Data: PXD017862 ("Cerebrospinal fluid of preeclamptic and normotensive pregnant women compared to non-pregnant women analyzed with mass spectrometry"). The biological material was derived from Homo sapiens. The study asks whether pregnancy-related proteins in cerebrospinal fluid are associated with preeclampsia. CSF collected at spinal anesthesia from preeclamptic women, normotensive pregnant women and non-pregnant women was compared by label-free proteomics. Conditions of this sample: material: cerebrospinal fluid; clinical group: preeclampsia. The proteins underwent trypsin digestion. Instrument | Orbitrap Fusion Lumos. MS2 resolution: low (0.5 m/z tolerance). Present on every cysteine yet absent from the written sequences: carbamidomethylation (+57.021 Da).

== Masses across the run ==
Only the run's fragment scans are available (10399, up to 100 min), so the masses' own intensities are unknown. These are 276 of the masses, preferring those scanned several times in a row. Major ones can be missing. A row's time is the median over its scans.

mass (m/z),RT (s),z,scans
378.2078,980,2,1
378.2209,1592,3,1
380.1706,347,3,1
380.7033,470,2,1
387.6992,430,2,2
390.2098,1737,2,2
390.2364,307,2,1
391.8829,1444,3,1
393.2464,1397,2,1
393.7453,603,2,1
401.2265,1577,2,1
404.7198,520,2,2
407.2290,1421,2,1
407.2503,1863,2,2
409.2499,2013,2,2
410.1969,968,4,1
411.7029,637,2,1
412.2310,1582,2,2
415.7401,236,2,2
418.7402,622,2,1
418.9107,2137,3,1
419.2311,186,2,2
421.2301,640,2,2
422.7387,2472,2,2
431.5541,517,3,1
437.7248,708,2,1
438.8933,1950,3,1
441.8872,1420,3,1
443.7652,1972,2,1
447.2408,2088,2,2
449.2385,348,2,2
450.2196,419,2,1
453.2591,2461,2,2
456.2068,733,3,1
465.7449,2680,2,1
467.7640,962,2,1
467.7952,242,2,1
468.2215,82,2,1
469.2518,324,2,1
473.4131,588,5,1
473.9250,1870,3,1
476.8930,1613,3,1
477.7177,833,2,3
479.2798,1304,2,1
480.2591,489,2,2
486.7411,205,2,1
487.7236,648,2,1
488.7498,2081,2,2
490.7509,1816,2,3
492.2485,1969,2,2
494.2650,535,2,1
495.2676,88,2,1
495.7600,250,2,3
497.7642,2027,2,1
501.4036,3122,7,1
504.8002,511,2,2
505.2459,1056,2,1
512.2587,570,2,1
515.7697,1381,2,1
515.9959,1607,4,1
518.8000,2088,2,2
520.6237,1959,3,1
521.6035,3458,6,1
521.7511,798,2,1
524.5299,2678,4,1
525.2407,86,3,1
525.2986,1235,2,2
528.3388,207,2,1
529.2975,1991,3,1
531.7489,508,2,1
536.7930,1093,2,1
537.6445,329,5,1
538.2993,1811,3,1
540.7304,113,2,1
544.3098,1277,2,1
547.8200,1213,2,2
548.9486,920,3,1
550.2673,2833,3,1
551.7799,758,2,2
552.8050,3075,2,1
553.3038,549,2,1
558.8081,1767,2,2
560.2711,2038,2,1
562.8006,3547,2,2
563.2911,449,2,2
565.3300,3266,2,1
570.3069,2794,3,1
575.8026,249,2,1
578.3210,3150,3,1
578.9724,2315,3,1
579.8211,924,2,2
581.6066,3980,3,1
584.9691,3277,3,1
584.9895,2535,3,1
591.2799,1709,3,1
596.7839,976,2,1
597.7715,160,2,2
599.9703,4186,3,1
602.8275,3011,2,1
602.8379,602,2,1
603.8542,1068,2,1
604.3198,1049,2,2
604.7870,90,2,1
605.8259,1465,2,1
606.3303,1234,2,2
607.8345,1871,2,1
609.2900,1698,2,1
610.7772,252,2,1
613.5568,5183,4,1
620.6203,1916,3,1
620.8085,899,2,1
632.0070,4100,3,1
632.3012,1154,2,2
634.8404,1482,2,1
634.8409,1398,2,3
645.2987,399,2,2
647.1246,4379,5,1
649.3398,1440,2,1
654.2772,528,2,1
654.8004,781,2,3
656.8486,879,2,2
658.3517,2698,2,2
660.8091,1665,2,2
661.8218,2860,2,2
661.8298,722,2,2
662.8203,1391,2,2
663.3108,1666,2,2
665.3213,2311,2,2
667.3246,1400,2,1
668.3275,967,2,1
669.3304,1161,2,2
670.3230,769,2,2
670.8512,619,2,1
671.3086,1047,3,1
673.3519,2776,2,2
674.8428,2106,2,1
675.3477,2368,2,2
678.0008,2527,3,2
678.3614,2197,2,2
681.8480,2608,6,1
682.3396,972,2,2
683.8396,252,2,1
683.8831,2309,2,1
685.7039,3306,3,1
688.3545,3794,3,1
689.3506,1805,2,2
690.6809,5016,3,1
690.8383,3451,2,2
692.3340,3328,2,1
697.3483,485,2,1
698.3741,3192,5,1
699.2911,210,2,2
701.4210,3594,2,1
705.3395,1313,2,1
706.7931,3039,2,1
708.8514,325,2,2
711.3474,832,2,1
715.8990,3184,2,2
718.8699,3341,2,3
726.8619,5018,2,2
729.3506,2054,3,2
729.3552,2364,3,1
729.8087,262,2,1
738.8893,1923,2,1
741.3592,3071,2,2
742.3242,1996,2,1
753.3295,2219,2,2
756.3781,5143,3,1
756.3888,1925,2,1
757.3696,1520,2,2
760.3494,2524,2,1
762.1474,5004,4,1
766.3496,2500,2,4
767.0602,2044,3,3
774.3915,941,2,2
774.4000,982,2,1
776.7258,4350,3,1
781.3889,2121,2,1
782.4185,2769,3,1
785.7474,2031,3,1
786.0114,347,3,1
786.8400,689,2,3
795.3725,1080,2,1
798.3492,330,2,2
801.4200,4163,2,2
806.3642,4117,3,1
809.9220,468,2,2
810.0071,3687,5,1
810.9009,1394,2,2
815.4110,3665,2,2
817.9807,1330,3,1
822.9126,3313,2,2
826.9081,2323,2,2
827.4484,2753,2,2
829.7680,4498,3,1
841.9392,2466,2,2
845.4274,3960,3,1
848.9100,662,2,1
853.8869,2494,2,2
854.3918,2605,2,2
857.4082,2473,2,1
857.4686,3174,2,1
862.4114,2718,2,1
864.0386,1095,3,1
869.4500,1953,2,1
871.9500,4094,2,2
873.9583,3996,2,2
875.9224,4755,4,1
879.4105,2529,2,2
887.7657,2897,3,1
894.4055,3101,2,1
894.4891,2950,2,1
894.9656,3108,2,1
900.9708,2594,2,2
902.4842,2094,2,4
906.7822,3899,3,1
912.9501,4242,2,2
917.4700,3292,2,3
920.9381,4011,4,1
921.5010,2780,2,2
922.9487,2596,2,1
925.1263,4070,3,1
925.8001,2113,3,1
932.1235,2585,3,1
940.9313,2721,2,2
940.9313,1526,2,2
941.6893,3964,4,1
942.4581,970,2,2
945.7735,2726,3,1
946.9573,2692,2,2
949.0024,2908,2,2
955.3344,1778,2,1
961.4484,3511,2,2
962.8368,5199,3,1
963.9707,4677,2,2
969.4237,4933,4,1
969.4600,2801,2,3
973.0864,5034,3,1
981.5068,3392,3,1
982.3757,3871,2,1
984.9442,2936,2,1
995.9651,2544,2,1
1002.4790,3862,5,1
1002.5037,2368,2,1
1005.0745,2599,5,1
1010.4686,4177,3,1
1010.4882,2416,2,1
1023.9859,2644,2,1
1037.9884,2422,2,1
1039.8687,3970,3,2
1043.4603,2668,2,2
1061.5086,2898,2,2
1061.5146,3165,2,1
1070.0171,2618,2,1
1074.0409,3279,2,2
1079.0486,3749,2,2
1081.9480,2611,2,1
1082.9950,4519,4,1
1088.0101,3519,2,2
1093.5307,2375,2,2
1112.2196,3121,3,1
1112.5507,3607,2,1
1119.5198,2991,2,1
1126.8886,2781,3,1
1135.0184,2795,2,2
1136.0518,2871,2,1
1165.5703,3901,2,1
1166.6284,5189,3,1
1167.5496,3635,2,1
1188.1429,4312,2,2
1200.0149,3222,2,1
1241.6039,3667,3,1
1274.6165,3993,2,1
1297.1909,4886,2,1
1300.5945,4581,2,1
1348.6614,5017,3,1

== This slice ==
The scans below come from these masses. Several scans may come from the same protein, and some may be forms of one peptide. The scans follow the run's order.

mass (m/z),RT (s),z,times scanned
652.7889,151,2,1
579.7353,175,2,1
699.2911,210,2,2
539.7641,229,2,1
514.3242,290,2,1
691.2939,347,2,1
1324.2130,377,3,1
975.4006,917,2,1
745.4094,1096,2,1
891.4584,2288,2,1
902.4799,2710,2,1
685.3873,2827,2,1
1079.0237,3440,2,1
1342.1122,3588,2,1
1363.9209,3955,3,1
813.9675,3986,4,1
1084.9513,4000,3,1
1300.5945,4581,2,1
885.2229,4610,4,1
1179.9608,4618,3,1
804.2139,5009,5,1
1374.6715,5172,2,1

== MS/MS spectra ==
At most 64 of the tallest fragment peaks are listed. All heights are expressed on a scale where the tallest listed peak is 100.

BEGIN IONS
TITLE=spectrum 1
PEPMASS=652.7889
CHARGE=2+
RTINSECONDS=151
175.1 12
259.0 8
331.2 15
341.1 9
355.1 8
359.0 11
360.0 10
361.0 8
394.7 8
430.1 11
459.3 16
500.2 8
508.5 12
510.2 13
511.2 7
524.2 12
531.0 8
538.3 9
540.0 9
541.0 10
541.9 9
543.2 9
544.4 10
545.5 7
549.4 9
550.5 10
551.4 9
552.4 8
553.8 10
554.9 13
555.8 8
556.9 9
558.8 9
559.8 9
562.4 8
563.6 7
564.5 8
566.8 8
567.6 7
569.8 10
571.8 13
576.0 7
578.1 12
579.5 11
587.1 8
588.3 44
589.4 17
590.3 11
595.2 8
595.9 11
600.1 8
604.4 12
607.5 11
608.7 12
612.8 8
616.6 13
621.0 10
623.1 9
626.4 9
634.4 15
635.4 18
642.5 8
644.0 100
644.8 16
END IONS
Top candidate: EEEEAEQERR
Match probability: 98%
Protein: Neurosecretory protein VGF (VGF, O15240)
Annotation:
- precursor-H2O²⁺, 644.0
- y4, 588.3
- y4 isotope, 589.4
- y2, 331.2
- y1, 175.1
- b2, 259.0

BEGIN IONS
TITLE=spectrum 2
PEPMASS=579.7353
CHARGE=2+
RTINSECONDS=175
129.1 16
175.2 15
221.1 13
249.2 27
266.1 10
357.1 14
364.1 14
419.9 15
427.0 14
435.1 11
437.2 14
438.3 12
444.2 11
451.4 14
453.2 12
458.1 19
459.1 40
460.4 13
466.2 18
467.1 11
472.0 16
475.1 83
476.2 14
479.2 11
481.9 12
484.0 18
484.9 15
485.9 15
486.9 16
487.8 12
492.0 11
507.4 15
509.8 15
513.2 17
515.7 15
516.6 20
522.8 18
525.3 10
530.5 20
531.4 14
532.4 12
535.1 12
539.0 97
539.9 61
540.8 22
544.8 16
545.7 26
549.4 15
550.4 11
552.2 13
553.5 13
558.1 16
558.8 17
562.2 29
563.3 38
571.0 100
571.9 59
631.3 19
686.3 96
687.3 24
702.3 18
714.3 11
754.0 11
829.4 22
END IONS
Top candidate: QHDM[+15.9949]GHMMR
Match probability: 80%
Next best: QHDMGHM[+15.9949]MR (prob. 10%); QHDMGHMM[+15.9949]R (prob. 5%)
Positional isomers that this scan does not fully resolve.
Protein: Fibronectin (FN1, P02751)
Annotation (best match):
- precursor-H2O²⁺, 571.0
- b2-NH3, 249.2
- y5, 631.3
- y1, 175.2
- y3, 437.2
- b3-NH3, 364.1
- b2, 266.1

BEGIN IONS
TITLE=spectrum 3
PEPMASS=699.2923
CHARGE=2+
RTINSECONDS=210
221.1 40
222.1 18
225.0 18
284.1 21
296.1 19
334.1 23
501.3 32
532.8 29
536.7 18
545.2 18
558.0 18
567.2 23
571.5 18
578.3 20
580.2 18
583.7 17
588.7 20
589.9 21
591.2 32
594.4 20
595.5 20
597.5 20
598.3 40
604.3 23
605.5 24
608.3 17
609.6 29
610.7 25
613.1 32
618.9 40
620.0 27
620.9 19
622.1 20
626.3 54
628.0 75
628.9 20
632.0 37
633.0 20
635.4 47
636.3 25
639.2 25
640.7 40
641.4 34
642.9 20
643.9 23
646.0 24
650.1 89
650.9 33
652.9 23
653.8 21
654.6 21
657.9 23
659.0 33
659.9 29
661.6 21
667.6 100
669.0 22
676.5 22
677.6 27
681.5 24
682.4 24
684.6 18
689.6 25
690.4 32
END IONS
Top candidate: SDMVM[+15.9949]MHEHHK
Match probability: 65%
Next best: SDMVMM[+15.9949]HEHHK (prob. 15%)
Positional isomers that this scan does not fully resolve.
Protein: Peptidyl-glycine alpha-amidating monooxygenase (PAM, P19021)
Annotation (best match):
- y9²⁺, 598.3
- precursor-H2O²⁺, 690.4
- b3, 334.1
- y2, 284.1
- b5, 580.2

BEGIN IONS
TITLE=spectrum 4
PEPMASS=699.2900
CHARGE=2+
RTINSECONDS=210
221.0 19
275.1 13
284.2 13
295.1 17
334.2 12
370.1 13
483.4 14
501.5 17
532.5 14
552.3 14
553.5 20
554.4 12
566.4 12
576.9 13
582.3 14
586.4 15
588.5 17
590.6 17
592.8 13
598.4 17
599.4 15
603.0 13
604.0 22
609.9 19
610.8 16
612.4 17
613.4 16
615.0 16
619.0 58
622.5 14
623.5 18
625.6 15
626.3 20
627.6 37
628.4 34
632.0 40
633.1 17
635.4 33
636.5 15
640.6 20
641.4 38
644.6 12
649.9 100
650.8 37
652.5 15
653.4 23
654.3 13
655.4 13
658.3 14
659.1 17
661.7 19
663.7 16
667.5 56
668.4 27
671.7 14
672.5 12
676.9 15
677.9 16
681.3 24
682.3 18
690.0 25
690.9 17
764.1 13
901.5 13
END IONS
Top candidate: SDMVMM[+15.9949]HEHHK
Match probability: 50%
Next best: SDMVM[+15.9949]MHEHHK (prob. 40%)
Positional isomers that this scan does not fully resolve.
Protein: Peptidyl-glycine alpha-amidating monooxygenase (PAM, P19021)
Annotation (best match):
- y9²⁺, 598.4
- y7²⁺, 483.4
- y2, 284.2
- b3, 334.2

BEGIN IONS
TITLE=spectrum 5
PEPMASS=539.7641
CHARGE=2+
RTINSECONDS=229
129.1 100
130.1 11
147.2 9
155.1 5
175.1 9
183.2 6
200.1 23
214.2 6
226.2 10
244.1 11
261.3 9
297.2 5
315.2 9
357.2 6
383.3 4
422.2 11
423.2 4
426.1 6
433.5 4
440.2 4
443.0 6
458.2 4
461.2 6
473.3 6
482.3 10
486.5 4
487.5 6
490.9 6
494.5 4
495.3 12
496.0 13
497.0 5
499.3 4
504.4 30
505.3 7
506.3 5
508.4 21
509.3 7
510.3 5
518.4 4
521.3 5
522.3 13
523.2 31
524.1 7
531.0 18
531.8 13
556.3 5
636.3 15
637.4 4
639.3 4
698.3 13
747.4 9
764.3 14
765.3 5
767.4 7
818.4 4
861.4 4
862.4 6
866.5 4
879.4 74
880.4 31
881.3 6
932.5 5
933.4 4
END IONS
Top candidate: AKDQMEQTK
Match probability: 95%
Protein: Disks large-associated protein 5 (DLGAP5, Q15398)
Annotation:
- y1-H2O, 129.1
- y7, 879.4
- y7 isotope, 880.4
- y8²⁺, 504.4
- b2, 200.1
- precursor-H2O²⁺, 531.0
- y5, 636.3
- y6, 764.3
- y8-H2O²⁺, 495.3
- b3, 315.2
- y1, 147.2
- y6-NH3, 747.4
- y7-NH3, 862.4
- b2-NH3, 183.2
- y6 isotope, 765.3
- b5-H2O, 556.3
- b8, 932.5
- b3-H2O, 297.2
- y7-H2O, 861.4
- y7²⁺, 440.2
- y5 isotope, 637.4

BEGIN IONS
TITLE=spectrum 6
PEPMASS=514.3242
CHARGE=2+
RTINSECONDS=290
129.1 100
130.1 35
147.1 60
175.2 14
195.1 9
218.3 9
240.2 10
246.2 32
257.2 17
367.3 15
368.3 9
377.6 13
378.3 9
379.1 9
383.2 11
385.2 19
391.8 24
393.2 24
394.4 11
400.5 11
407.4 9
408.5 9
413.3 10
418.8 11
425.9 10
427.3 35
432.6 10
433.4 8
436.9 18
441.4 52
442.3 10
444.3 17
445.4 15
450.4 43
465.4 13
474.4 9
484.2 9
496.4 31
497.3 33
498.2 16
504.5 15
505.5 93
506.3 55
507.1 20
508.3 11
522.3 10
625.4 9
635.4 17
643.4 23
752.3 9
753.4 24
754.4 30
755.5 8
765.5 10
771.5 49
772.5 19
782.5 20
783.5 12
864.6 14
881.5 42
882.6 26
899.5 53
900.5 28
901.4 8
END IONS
Top candidate: KKQHLFVK
Match probability: 99%
Protein: Apolipoprotein B-100 (APOB, P04114)
Annotation:
- y1-H2O, 129.1
- precursor-H2O²⁺, 505.5
- y1, 147.1
- y4, 506.3
- y7, 899.5
- b7²⁺, 441.4
- y6, 771.5
- y7²⁺, 450.4
- b7, 881.5
- y2, 246.2
- y7 isotope, 900.5
- b7 isotope, 882.6
- y3, 393.2
- y5, 643.4
- b6, 782.5
- y4 isotope, 507.1
- b3, 385.2
- y6 isotope, 772.5
- b2, 257.2
- b5, 635.4
- b6 isotope, 783.5
- b4, 522.3
- b2-NH3, 240.2

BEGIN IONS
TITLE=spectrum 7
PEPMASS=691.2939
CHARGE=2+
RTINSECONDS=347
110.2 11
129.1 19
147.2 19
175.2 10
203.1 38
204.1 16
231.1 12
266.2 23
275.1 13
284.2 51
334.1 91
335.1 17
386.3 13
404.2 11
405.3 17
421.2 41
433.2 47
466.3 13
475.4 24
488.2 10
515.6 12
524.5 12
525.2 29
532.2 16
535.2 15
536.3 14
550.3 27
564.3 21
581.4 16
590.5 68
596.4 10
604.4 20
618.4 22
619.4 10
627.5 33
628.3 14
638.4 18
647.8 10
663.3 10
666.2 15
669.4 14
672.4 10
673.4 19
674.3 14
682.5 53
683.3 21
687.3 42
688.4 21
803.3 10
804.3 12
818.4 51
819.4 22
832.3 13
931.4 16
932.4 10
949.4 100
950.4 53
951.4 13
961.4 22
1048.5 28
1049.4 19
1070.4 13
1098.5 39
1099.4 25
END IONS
Top candidate: SDMVMMHEHHK
Match probability: 99%
Protein: Peptidyl-glycine alpha-amidating monooxygenase (PAM, P19021)
Annotation:
- y7, 949.4
- b3, 334.1
- y9²⁺, 590.5
- y7 isotope, 950.4
- precursor-H2O²⁺, 682.5
- y2, 284.2
- y6, 818.4
- b4, 433.2
- y5, 687.3
- y3, 421.2
- b9, 1098.5
- b2, 203.1
- y8, 1048.5
- y4, 550.3
- b9 isotope, 1099.4
- y7²⁺, 475.4
- y2-H2O, 266.2
- b8, 961.4
- y6 isotope, 819.4
- b10²⁺, 618.4
- y5 isotope, 688.4
- b5, 564.3
- y8 isotope, 1049.4
- y1, 147.2
- y1-H2O, 129.1
- a4, 405.3
- y7-H2O, 931.4
- y5-H2O, 669.4
- a9, 1070.4
- b7, 832.3
- a7, 804.3
- y3-NH3, 404.2
- imm(H), 110.2
- y10²⁺, 647.8
- a2, 175.2

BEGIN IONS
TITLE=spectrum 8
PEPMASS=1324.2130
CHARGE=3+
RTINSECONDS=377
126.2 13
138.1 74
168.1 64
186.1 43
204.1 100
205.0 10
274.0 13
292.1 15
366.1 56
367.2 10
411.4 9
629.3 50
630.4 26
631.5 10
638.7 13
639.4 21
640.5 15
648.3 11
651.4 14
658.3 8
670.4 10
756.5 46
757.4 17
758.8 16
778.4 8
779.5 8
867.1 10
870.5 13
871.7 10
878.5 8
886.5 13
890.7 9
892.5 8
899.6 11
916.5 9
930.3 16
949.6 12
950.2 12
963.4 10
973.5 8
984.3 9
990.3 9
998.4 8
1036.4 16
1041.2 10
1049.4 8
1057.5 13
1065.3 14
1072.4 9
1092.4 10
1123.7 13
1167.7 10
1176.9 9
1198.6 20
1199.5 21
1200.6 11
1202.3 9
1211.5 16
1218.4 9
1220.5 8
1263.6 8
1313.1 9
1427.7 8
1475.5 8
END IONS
Top candidate: AEGLECTKTCQNYDLECMSMGCVSGCLCPPGMVR
Match probability: 60%
Protein: von Willebrand factor (VWF, P04275), if the peptide is right
Annotation:
- y2²⁺, 138.1
- b4²⁺, 186.1
- b20²⁺, 1211.5
- y2, 274.0
- y17²⁺, 950.2
- y9-NH3, 1072.4
- b9-NH3, 973.5
- b13²⁺, 778.4
- b15²⁺, 892.5
- y13-NH3, 1475.5

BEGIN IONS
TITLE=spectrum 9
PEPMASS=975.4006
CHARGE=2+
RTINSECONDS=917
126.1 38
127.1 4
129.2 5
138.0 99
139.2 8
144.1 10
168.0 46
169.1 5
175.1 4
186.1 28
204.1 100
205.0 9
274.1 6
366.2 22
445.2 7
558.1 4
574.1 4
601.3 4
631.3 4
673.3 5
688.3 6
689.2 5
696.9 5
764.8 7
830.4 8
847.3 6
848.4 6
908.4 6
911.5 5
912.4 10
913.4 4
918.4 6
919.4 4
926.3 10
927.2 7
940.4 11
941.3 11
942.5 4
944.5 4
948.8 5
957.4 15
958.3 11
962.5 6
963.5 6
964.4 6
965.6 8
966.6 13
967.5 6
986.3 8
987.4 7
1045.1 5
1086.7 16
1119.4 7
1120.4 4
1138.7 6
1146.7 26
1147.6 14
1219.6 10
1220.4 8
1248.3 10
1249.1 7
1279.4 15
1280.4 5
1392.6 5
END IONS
Top candidate: NSQDIICSNAGTCHCGR
Match probability: 90%
Protein: Integrin beta-like protein 1 (ITGBL1, O95965)
Annotation:
- y11, 1279.4
- precursor-H2O²⁺, 966.6
- y7-NH3, 830.4
- b4, 445.2
- y10, 1119.4
- y7, 847.3
- y12²⁺, 696.9
- y11 isotope, 1280.4
- y12, 1392.6
- b5, 558.1
- y10 isotope, 1120.4
- y1, 175.1

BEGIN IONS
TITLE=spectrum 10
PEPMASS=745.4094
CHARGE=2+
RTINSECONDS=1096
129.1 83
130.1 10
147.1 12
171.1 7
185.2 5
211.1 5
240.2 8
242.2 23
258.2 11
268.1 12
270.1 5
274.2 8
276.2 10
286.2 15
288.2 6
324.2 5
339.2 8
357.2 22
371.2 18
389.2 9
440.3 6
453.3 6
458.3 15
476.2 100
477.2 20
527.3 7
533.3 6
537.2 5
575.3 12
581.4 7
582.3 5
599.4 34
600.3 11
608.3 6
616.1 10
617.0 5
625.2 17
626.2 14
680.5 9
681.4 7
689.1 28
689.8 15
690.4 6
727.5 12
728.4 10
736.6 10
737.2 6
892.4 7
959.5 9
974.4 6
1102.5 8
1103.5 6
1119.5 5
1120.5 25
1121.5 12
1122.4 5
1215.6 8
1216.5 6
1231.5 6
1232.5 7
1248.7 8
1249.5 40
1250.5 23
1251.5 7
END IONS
Top candidate: QELDLRIGAAFTR
Match probability: 85%
Protein: DNA topoisomerase 3-alpha (TOP3A, Q13472)
Annotation:
- y4-H2O, 476.2
- b5, 599.4
- y4-H2O isotope, 477.2
- b3, 371.2
- a4, 458.3
- a6, 727.5
- b2, 258.2
- b5 isotope, 600.3
- y2, 276.2
- precursor-H2O²⁺, 736.6
- b2-H2O, 240.2
- y10-NH3, 1102.5
- y11-NH3, 1215.6
- b5-H2O, 581.4
- y11-NH3 isotope, 1216.5
- y10-NH3 isotope, 1103.5
- y10, 1119.5

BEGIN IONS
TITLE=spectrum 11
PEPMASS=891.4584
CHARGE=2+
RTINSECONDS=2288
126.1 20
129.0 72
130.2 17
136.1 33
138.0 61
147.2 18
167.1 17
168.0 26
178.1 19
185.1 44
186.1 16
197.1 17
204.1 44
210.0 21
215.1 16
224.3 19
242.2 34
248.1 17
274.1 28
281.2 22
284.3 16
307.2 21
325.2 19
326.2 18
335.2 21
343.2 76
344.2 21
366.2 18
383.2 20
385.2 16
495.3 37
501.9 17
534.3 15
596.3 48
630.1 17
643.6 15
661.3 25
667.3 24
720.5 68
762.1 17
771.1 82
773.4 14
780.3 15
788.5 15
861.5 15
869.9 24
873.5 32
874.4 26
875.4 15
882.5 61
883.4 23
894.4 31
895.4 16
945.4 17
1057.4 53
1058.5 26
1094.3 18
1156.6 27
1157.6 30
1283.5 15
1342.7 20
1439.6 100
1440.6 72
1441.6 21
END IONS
Top candidate: KLTPGEVYNLATCSTK
Match probability: 99%
Protein: Neuronal pentraxin-1 (NPTX1, Q15818)
Annotation:
- y13, 1439.6
- y14²⁺, 771.1
- b3, 343.2
- y13 isotope, 1440.6
- y1-H2O, 129.0
- y13²⁺, 720.5
- precursor-H2O²⁺, 882.5
- y9, 1057.4
- y5, 596.3
- y4, 495.3
- b2, 242.2
- imm(Y), 136.1
- y8, 894.4
- y10, 1156.6
- y9 isotope, 1058.5
- y6, 667.3
- y3, 335.2
- y12, 1342.7
- b2-H2O, 224.3
- b3-H2O, 325.2
- y1, 147.2
- b9²⁺, 501.9
- y2, 248.1
- y8 isotope, 895.4
- y11²⁺, 643.6
- y7, 780.3

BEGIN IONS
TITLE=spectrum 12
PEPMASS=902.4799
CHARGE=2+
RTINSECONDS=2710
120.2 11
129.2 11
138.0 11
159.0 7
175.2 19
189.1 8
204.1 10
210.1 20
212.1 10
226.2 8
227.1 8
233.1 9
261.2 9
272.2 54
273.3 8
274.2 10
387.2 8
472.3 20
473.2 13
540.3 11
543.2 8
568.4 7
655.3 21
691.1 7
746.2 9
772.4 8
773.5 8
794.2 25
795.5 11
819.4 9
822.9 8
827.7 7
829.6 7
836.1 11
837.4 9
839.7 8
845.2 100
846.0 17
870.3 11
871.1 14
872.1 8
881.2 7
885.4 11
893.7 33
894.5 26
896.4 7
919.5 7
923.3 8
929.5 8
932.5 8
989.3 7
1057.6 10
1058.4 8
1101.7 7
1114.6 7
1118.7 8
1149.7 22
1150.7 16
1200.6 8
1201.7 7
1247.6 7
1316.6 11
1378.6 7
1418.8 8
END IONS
Top candidate: DNRPGDKFQLTFPLR
Match probability: 90%
Protein: Neuronal pentraxin-1 (NPTX1, Q15818)
Annotation:
- y14²⁺, 845.2
- precursor-H2O²⁺, 893.7
- y9, 1149.7
- b6, 655.3
- y1, 175.2
- y9 isotope, 1150.7
- imm(F), 120.2
- y14-H2O²⁺, 836.1
- b5, 540.3
- b2-H2O, 212.1
- y12, 1418.8
- y10-NH3, 1247.6

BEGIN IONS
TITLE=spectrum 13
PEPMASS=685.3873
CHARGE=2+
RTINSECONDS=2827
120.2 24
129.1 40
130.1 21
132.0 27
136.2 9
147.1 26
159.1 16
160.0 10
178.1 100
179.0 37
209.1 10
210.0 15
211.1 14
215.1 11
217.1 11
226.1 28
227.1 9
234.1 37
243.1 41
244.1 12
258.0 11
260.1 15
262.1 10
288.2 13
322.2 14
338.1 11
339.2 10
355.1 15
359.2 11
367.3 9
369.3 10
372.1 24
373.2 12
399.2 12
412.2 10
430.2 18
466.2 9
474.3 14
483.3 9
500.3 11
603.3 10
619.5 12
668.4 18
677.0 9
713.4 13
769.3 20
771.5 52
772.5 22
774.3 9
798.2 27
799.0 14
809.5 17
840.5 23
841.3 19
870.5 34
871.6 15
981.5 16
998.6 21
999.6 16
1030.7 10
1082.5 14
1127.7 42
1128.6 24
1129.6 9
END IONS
Top candidate: EELKPDERIIK
Match probability: 75%
Protein: Semaphorin-3D (SEMA3D, O95025), if the peptide is right
Annotation:
- y2-NH3, 243.1
- y1-H2O, 129.1
- y7, 870.5
- y1, 147.1
- b3, 372.1
- y8, 998.6
- y8 isotope, 999.6
- y8-NH3, 981.5
- y2, 260.1
- y7 isotope, 871.6
- y3, 373.2
- b4, 500.3

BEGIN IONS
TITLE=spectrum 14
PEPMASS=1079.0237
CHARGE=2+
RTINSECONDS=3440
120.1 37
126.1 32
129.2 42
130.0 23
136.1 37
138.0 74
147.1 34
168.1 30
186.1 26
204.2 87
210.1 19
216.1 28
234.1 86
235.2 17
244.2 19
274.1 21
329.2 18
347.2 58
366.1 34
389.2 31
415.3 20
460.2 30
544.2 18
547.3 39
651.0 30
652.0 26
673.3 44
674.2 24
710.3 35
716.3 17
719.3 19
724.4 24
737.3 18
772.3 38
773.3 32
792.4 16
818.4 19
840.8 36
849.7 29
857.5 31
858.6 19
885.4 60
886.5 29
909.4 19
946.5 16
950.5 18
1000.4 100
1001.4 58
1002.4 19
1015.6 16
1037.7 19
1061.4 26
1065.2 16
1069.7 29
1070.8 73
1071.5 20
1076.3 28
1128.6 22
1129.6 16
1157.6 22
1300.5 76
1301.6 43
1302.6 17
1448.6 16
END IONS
Top candidate: REEEEVLDQGDFYSLLSK
Match probability: 99%
Protein: Peptidyl-glycine alpha-amidating monooxygenase (PAM, P19021)
Annotation:
- b8, 1000.4
- y2, 234.1
- b11, 1300.5
- b7, 885.4
- y3, 347.2
- b8 isotope, 1001.4
- b5, 673.3
- b11 isotope, 1301.6
- a1 or y1-H2O, 129.2
- y5, 547.3
- b6, 772.3
- imm(Y), 136.1
- imm(F), 120.1
- y6, 710.3
- y1, 147.1
- y7, 857.5
- y4, 460.2
- b7 isotope, 886.5
- y2-H2O, 216.1
- b12²⁺, 724.4
- b5 isotope, 674.2
- b9, 1128.6
- y10, 1157.6
- b3, 415.3
- y7 isotope, 858.6
- y3-H2O, 329.2
- b4, 544.2
- b9 isotope, 1129.6

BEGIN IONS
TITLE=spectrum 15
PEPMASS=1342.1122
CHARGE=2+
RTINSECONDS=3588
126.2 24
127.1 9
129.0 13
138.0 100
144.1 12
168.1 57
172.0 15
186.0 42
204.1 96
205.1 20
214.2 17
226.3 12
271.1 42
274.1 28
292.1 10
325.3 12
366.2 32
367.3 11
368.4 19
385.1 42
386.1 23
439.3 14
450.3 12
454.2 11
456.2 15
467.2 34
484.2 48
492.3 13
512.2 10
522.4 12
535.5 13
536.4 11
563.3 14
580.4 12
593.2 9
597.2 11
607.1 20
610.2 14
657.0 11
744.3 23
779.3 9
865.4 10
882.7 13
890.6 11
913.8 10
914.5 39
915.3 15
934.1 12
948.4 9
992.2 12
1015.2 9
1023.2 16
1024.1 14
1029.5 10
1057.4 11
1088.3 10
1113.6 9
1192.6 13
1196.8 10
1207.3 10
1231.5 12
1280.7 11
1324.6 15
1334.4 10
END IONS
Top candidate: NGVNVISGPIFDYDYDGLHDTEDK
Match probability: 90%
Protein: Autotaxin (ENPP2, Q13822)
Annotation:
- b5, 484.2
- b4, 385.1
- b3, 271.1
- y8, 914.5
- b5-NH3, 467.2
- y6, 744.3
- y5, 607.1
- y8 isotope, 915.3
- a5, 456.2
- b2, 172.0
- y10, 1192.6
- y4, 492.3
- y1-H2O, 129.0
- a2, 144.1
- b6, 597.2
- y9, 1029.5
- y21²⁺, 1207.3

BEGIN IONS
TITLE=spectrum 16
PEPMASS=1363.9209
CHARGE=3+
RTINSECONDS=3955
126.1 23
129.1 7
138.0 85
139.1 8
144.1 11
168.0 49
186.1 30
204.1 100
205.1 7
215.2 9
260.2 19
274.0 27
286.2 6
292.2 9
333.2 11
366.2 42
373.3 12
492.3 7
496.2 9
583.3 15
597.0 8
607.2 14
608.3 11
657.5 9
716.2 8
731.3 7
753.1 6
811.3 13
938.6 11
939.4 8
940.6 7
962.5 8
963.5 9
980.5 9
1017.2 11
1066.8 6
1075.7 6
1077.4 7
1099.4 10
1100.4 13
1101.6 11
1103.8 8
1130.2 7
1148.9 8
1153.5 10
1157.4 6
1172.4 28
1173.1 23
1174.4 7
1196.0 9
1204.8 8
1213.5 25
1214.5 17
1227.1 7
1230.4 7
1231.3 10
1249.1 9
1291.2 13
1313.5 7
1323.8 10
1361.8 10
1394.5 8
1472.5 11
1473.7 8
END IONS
Top candidate: KYSLDPEEIENWVTEGPSEDEAVCVNCQNNSYGEK
Match probability: 90%
Protein: Multiple epidermal growth factor-like domains protein 8 (MEGF8, Q7Z7M0)
Annotation:
- b2-H2O, 274.0
- y10, 1213.5
- y10 isotope, 1214.5
- y5, 583.3
- b5 or y10²⁺, 607.2
- y7, 811.3
- y19²⁺, 1100.4
- y3, 333.2
- y12, 1472.5
- y9, 1099.4
- b2, 292.2
- y4, 496.2
- b8, 962.5
- y12 isotope, 1473.7
- b4, 492.3
- y1-H2O, 129.1
- b12²⁺, 753.1
- b9, 1075.7

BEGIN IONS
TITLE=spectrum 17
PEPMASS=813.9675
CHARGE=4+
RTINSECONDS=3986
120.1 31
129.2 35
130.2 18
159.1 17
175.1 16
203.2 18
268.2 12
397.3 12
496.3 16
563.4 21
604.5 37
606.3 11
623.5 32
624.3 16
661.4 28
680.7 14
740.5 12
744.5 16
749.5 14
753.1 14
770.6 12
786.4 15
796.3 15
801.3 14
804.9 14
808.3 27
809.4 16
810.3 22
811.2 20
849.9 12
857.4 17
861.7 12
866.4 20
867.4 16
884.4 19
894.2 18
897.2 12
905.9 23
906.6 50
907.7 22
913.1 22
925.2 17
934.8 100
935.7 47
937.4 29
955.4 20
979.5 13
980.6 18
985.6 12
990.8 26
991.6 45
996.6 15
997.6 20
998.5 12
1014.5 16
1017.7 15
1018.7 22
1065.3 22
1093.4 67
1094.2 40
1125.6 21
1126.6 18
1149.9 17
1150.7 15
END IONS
Top candidate: TTIEKPVWLGFLGPIIKAETGDKVYVHLK
Match probability: 99%
Protein: Ceruloplasmin (CP, P00450)
Annotation:
- y17²⁺, 934.8
- y20²⁺, 1093.4
- y16³⁺, 604.5
- y1-H2O, 129.2
- y17³⁺, 623.5
- imm(F), 120.1
- y18³⁺, 661.4
- b10, 1125.6
- b10²⁺, 563.4
- b8, 955.4
- b2, 203.2
- imm(W), 159.1
- y21²⁺, 1149.9
- y15²⁺, 857.4
- y4, 496.3
- y13²⁺, 744.5
- a2, 175.1
- y14²⁺, 801.3
- b14²⁺, 770.6
- y3, 397.3
- y6-H2O, 740.5

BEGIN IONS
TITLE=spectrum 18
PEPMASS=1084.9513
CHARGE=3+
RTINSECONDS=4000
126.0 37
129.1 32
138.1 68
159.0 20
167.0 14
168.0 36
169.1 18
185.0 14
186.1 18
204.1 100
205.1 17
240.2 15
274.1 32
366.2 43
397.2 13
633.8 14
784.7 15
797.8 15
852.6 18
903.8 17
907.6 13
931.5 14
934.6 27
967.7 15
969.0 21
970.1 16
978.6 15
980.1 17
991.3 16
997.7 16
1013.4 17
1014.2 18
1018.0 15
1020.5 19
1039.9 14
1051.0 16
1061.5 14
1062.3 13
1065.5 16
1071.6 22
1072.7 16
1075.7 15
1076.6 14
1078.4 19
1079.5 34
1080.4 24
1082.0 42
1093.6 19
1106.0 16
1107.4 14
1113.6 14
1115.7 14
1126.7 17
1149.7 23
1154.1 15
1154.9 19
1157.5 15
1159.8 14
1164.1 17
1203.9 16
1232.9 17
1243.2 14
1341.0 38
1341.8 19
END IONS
Same neutral mass as scan 17, at another charge and at about the same time. Recurring here: that scan's y3, y17²⁺, y20²⁺ and y21²⁺.
Top candidate: TTIEKPVWLGFLGPIIKAETGDKVYVHLK
Match probability: 90%
Protein: Ceruloplasmin (CP, P00450)
Annotation:
- y24²⁺, 1341.0
- y1-H2O, 129.1
- y17²⁺, 934.6
- y21²⁺, 1149.7
- imm(W), 159.0
- y20²⁺, 1093.6
- y26³⁺, 980.1
- b21²⁺, 1126.7
- y18²⁺, 991.3
- y22²⁺, 1243.2
- y10, 1159.8
- b2-H2O, 185.0
- y3, 397.2

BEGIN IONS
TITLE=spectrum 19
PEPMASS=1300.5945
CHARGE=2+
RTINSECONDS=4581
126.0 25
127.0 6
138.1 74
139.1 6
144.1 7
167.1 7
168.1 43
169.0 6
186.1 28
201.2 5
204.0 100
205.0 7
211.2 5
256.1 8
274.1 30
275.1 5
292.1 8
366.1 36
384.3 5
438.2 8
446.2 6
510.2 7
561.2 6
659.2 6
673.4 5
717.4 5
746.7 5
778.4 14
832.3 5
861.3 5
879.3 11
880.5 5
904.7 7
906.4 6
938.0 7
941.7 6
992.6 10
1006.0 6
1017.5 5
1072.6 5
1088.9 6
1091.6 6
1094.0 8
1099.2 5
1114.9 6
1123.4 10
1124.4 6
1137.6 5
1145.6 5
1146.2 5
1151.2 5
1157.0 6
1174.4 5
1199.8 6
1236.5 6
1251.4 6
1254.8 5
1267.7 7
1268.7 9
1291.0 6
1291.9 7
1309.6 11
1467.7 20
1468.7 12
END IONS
Top candidate: GESVTVTMDNVGTWMLTSMNSSPR
Match probability: 90%
Protein: Coagulation factor V (F5, P12259)
Annotation:
- b3, 274.1
- y13, 1467.7
- y7, 778.4
- y13 isotope, 1468.7
- y11, 1309.6
- y8, 879.3
- y9, 992.6
- y10, 1123.4
- b3-H2O, 256.1
- y10 isotope, 1124.4
- b10-NH3, 1017.5
- y8-H2O, 861.3
- y8 isotope, 880.5
- y6-H2O, 673.4

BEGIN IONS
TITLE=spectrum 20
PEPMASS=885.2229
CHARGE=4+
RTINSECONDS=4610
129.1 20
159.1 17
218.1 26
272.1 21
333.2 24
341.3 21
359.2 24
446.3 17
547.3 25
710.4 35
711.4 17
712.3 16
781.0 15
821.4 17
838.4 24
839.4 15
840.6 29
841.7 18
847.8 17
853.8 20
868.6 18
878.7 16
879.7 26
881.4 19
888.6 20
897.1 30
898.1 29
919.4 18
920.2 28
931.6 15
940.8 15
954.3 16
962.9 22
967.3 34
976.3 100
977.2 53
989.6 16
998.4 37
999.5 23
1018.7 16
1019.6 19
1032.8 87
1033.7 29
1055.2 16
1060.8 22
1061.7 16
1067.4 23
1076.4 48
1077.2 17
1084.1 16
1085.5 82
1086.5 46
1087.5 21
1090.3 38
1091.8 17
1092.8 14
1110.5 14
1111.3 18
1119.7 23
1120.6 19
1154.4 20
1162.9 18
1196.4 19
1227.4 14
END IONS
Top candidate: TGISPLALIKGMTRPLSTLISSSQSCQYTLDAK
Match probability: 99%
Protein: Apolipoprotein B-100 (APOB, P04114)
Annotation:
- b19²⁺, 976.3
- b20²⁺, 1032.8
- y9, 1085.5
- b21²⁺, 1076.4
- y9 isotope, 1086.5
- y8, 998.4
- y6, 710.4
- b19-H2O²⁺ or y26³⁺, 967.3
- y2, 218.1
- y5, 547.3
- b4, 359.2
- y3, 333.2
- y7, 838.4
- y8 isotope, 999.5
- b4-H2O, 341.3
- b3, 272.1
- y1-H2O, 129.1
- b23-H2O²⁺, 1154.4
- b18²⁺, 919.4
- b2, 159.1
- y6 isotope, 711.4
- y7-NH3, 821.4
- y4, 446.3
- y7 isotope, 839.4
- b24²⁺, 1227.4

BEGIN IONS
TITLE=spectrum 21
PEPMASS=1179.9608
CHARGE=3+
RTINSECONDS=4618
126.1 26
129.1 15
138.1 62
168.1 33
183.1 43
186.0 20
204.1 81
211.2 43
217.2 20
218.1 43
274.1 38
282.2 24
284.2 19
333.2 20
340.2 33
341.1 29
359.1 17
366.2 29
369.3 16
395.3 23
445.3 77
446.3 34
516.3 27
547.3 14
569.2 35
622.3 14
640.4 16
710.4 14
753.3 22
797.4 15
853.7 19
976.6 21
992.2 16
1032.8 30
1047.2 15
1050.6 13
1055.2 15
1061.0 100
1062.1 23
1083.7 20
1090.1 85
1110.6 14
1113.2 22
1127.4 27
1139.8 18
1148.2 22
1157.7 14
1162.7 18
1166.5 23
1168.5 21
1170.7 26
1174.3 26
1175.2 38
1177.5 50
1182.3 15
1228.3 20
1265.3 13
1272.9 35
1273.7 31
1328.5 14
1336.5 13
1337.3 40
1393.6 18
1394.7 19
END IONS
The same neutral mass as scan 20, in a different charge state and at about the same time. The peaks in common include scan 20's b4, b20²⁺, y2, y3, y5 and y6.
Top candidate: TGISPLALIKGMTRPLSTLISSSQSCQYTLDAK
Match probability: 90%
Protein: Apolipoprotein B-100 (APOB, P04114)
Annotation:
- y2, 218.1
- y5²⁺, 274.1
- b6, 569.2
- y23²⁺, 1272.9
- b20²⁺, 1032.8
- y31³⁺, 1127.4
- b8, 753.3
- y3, 333.2
- y25²⁺, 1393.6
- b4, 359.1
- b7, 640.4
- y1-H2O, 129.1
- y5, 547.3
- b7-H2O, 622.3
- y6, 710.4
- b22-H2O²⁺, 1110.6
- y24²⁺, 1336.5

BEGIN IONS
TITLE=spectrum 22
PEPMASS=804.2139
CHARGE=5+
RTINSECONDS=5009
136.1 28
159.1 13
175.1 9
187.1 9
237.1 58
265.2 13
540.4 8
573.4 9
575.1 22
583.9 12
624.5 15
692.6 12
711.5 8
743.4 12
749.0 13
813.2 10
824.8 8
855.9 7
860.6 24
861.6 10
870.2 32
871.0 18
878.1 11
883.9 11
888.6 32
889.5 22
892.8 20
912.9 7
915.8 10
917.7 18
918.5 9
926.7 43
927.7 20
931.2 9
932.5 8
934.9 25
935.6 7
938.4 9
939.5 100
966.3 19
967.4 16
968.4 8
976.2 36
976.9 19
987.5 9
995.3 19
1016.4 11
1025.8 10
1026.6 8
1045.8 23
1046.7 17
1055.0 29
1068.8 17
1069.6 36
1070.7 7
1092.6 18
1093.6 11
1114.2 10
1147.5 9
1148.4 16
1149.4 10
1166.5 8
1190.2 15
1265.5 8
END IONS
Top candidate: TYSVEYLDSSKLAGYLHTLVQNLVNNGYVRDETVR
Match probability: 90%
Protein: Phosphatidylcholine-sterol acyltransferase (LCAT, P04180)
Annotation:
- a2, 237.1
- imm(Y), 136.1
- y18²⁺, 1045.8
- y17²⁺, 995.3
- b2, 265.2
- b6 or y19³⁺, 743.4
- y23³⁺, 878.1
- y27³⁺, 1016.4
- y24³⁺, 915.8
- y19²⁺, 1114.2
- y1, 175.1
- y26³⁺, 987.5
- y12²⁺, 711.5

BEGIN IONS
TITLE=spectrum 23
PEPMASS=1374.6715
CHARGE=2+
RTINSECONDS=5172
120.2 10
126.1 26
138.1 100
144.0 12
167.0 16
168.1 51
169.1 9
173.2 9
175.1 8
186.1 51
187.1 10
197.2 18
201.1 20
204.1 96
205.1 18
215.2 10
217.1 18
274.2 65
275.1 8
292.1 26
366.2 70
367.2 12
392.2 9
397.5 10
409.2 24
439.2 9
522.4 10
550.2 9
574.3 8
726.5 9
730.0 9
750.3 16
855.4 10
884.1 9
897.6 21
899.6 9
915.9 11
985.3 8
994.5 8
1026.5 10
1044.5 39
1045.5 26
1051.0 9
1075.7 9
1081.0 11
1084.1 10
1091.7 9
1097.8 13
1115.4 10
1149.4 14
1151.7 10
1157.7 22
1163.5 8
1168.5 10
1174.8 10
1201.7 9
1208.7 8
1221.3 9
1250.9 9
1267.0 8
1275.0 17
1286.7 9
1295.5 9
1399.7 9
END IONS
Top candidate: TVITADFDNDQELEIFFNNIAYR
Match probability: 90%
Protein: Cartilage acidic protein 1 (CRTAC1, Q9NQ79)
Annotation:
- y8, 1044.5
- y8 isotope, 1045.5
- y3, 409.2
- y9, 1157.7
- y7, 897.6
- b2, 201.1
- y6, 750.3
- y4, 522.4
- y8-H2O, 1026.5
- y3-NH3, 392.2
- a2, 173.2
- y11, 1399.7
- y10, 1286.7
- y1, 175.1

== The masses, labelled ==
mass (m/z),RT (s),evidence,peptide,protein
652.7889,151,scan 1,EEEEAEQERR,VGF
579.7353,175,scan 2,QHDM[+15.9949]GHMMR (site uncertain),FN1
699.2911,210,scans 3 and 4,SDMVM[+15.9949]MHEHHK (site uncertain),PAM
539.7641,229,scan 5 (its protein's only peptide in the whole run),AKDQMEQTK,DLGAP5 (rests on one peptide)
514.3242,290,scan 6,KKQHLFVK,APOB
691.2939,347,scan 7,SDMVMMHEHHK,PAM
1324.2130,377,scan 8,AEGLECTKTCQNYDLECMSMGCVSGCLCPPGMVR (uncertain),"VWF, if the peptide is right"
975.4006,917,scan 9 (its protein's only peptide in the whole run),NSQDIICSNAGTCHCGR,ITGBL1 (rests on one peptide)
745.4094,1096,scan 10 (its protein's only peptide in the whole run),QELDLRIGAAFTR,TOP3A (rests on one peptide)
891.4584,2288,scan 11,KLTPGEVYNLATCSTK,NPTX1
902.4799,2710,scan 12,DNRPGDKFQLTFPLR,NPTX1
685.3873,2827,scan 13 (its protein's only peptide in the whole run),EELKPDERIIK (uncertain),"SEMA3D, if the peptide is right (rests on one peptide)"
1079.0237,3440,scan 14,REEEEVLDQGDFYSLLSK,PAM
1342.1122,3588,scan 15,NGVNVISGPIFDYDYDGLHDTEDK,ENPP2
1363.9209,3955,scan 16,KYSLDPEEIENWVTEGPSEDEAVCVNCQNNSYGEK,MEGF8
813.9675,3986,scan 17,TTIEKPVWLGFLGPIIKAETGDKVYVHLK,CP
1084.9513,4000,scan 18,TTIEKPVWLGFLGPIIKAETGDKVYVHLK,CP
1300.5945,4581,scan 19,GESVTVTMDNVGTWMLTSMNSSPR,F5
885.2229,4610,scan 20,TGISPLALIKGMTRPLSTLISSSQSCQYTLDAK,APOB
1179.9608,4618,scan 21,TGISPLALIKGMTRPLSTLISSSQSCQYTLDAK,APOB
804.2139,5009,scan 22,TYSVEYLDSSKLAGYLHTLVQNLVNNGYVRDETVR,LCAT
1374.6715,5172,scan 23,TVITADFDNDQELEIFFNNIAYR,CRTAC1

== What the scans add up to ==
- Scans 3, 4, 7 and 14: 2 peptides of Peptidyl-glycine alpha-amidating monooxygenase (PAM, P19021). These scans cover residues 353-363 and 379-396 of its 973 residues.
- Scans 6, 20 and 21: 2 peptides of Apolipoprotein B-100 (APOB, P04114). These scans cover residues 220-252 and 1475-1482 of its 4563 residues.
- Scans 11 and 12: 2 peptides of Neuronal pentraxin-1 (NPTX1, Q15818). These scans cover residues 221-235 and 385-400 of its 432 residues.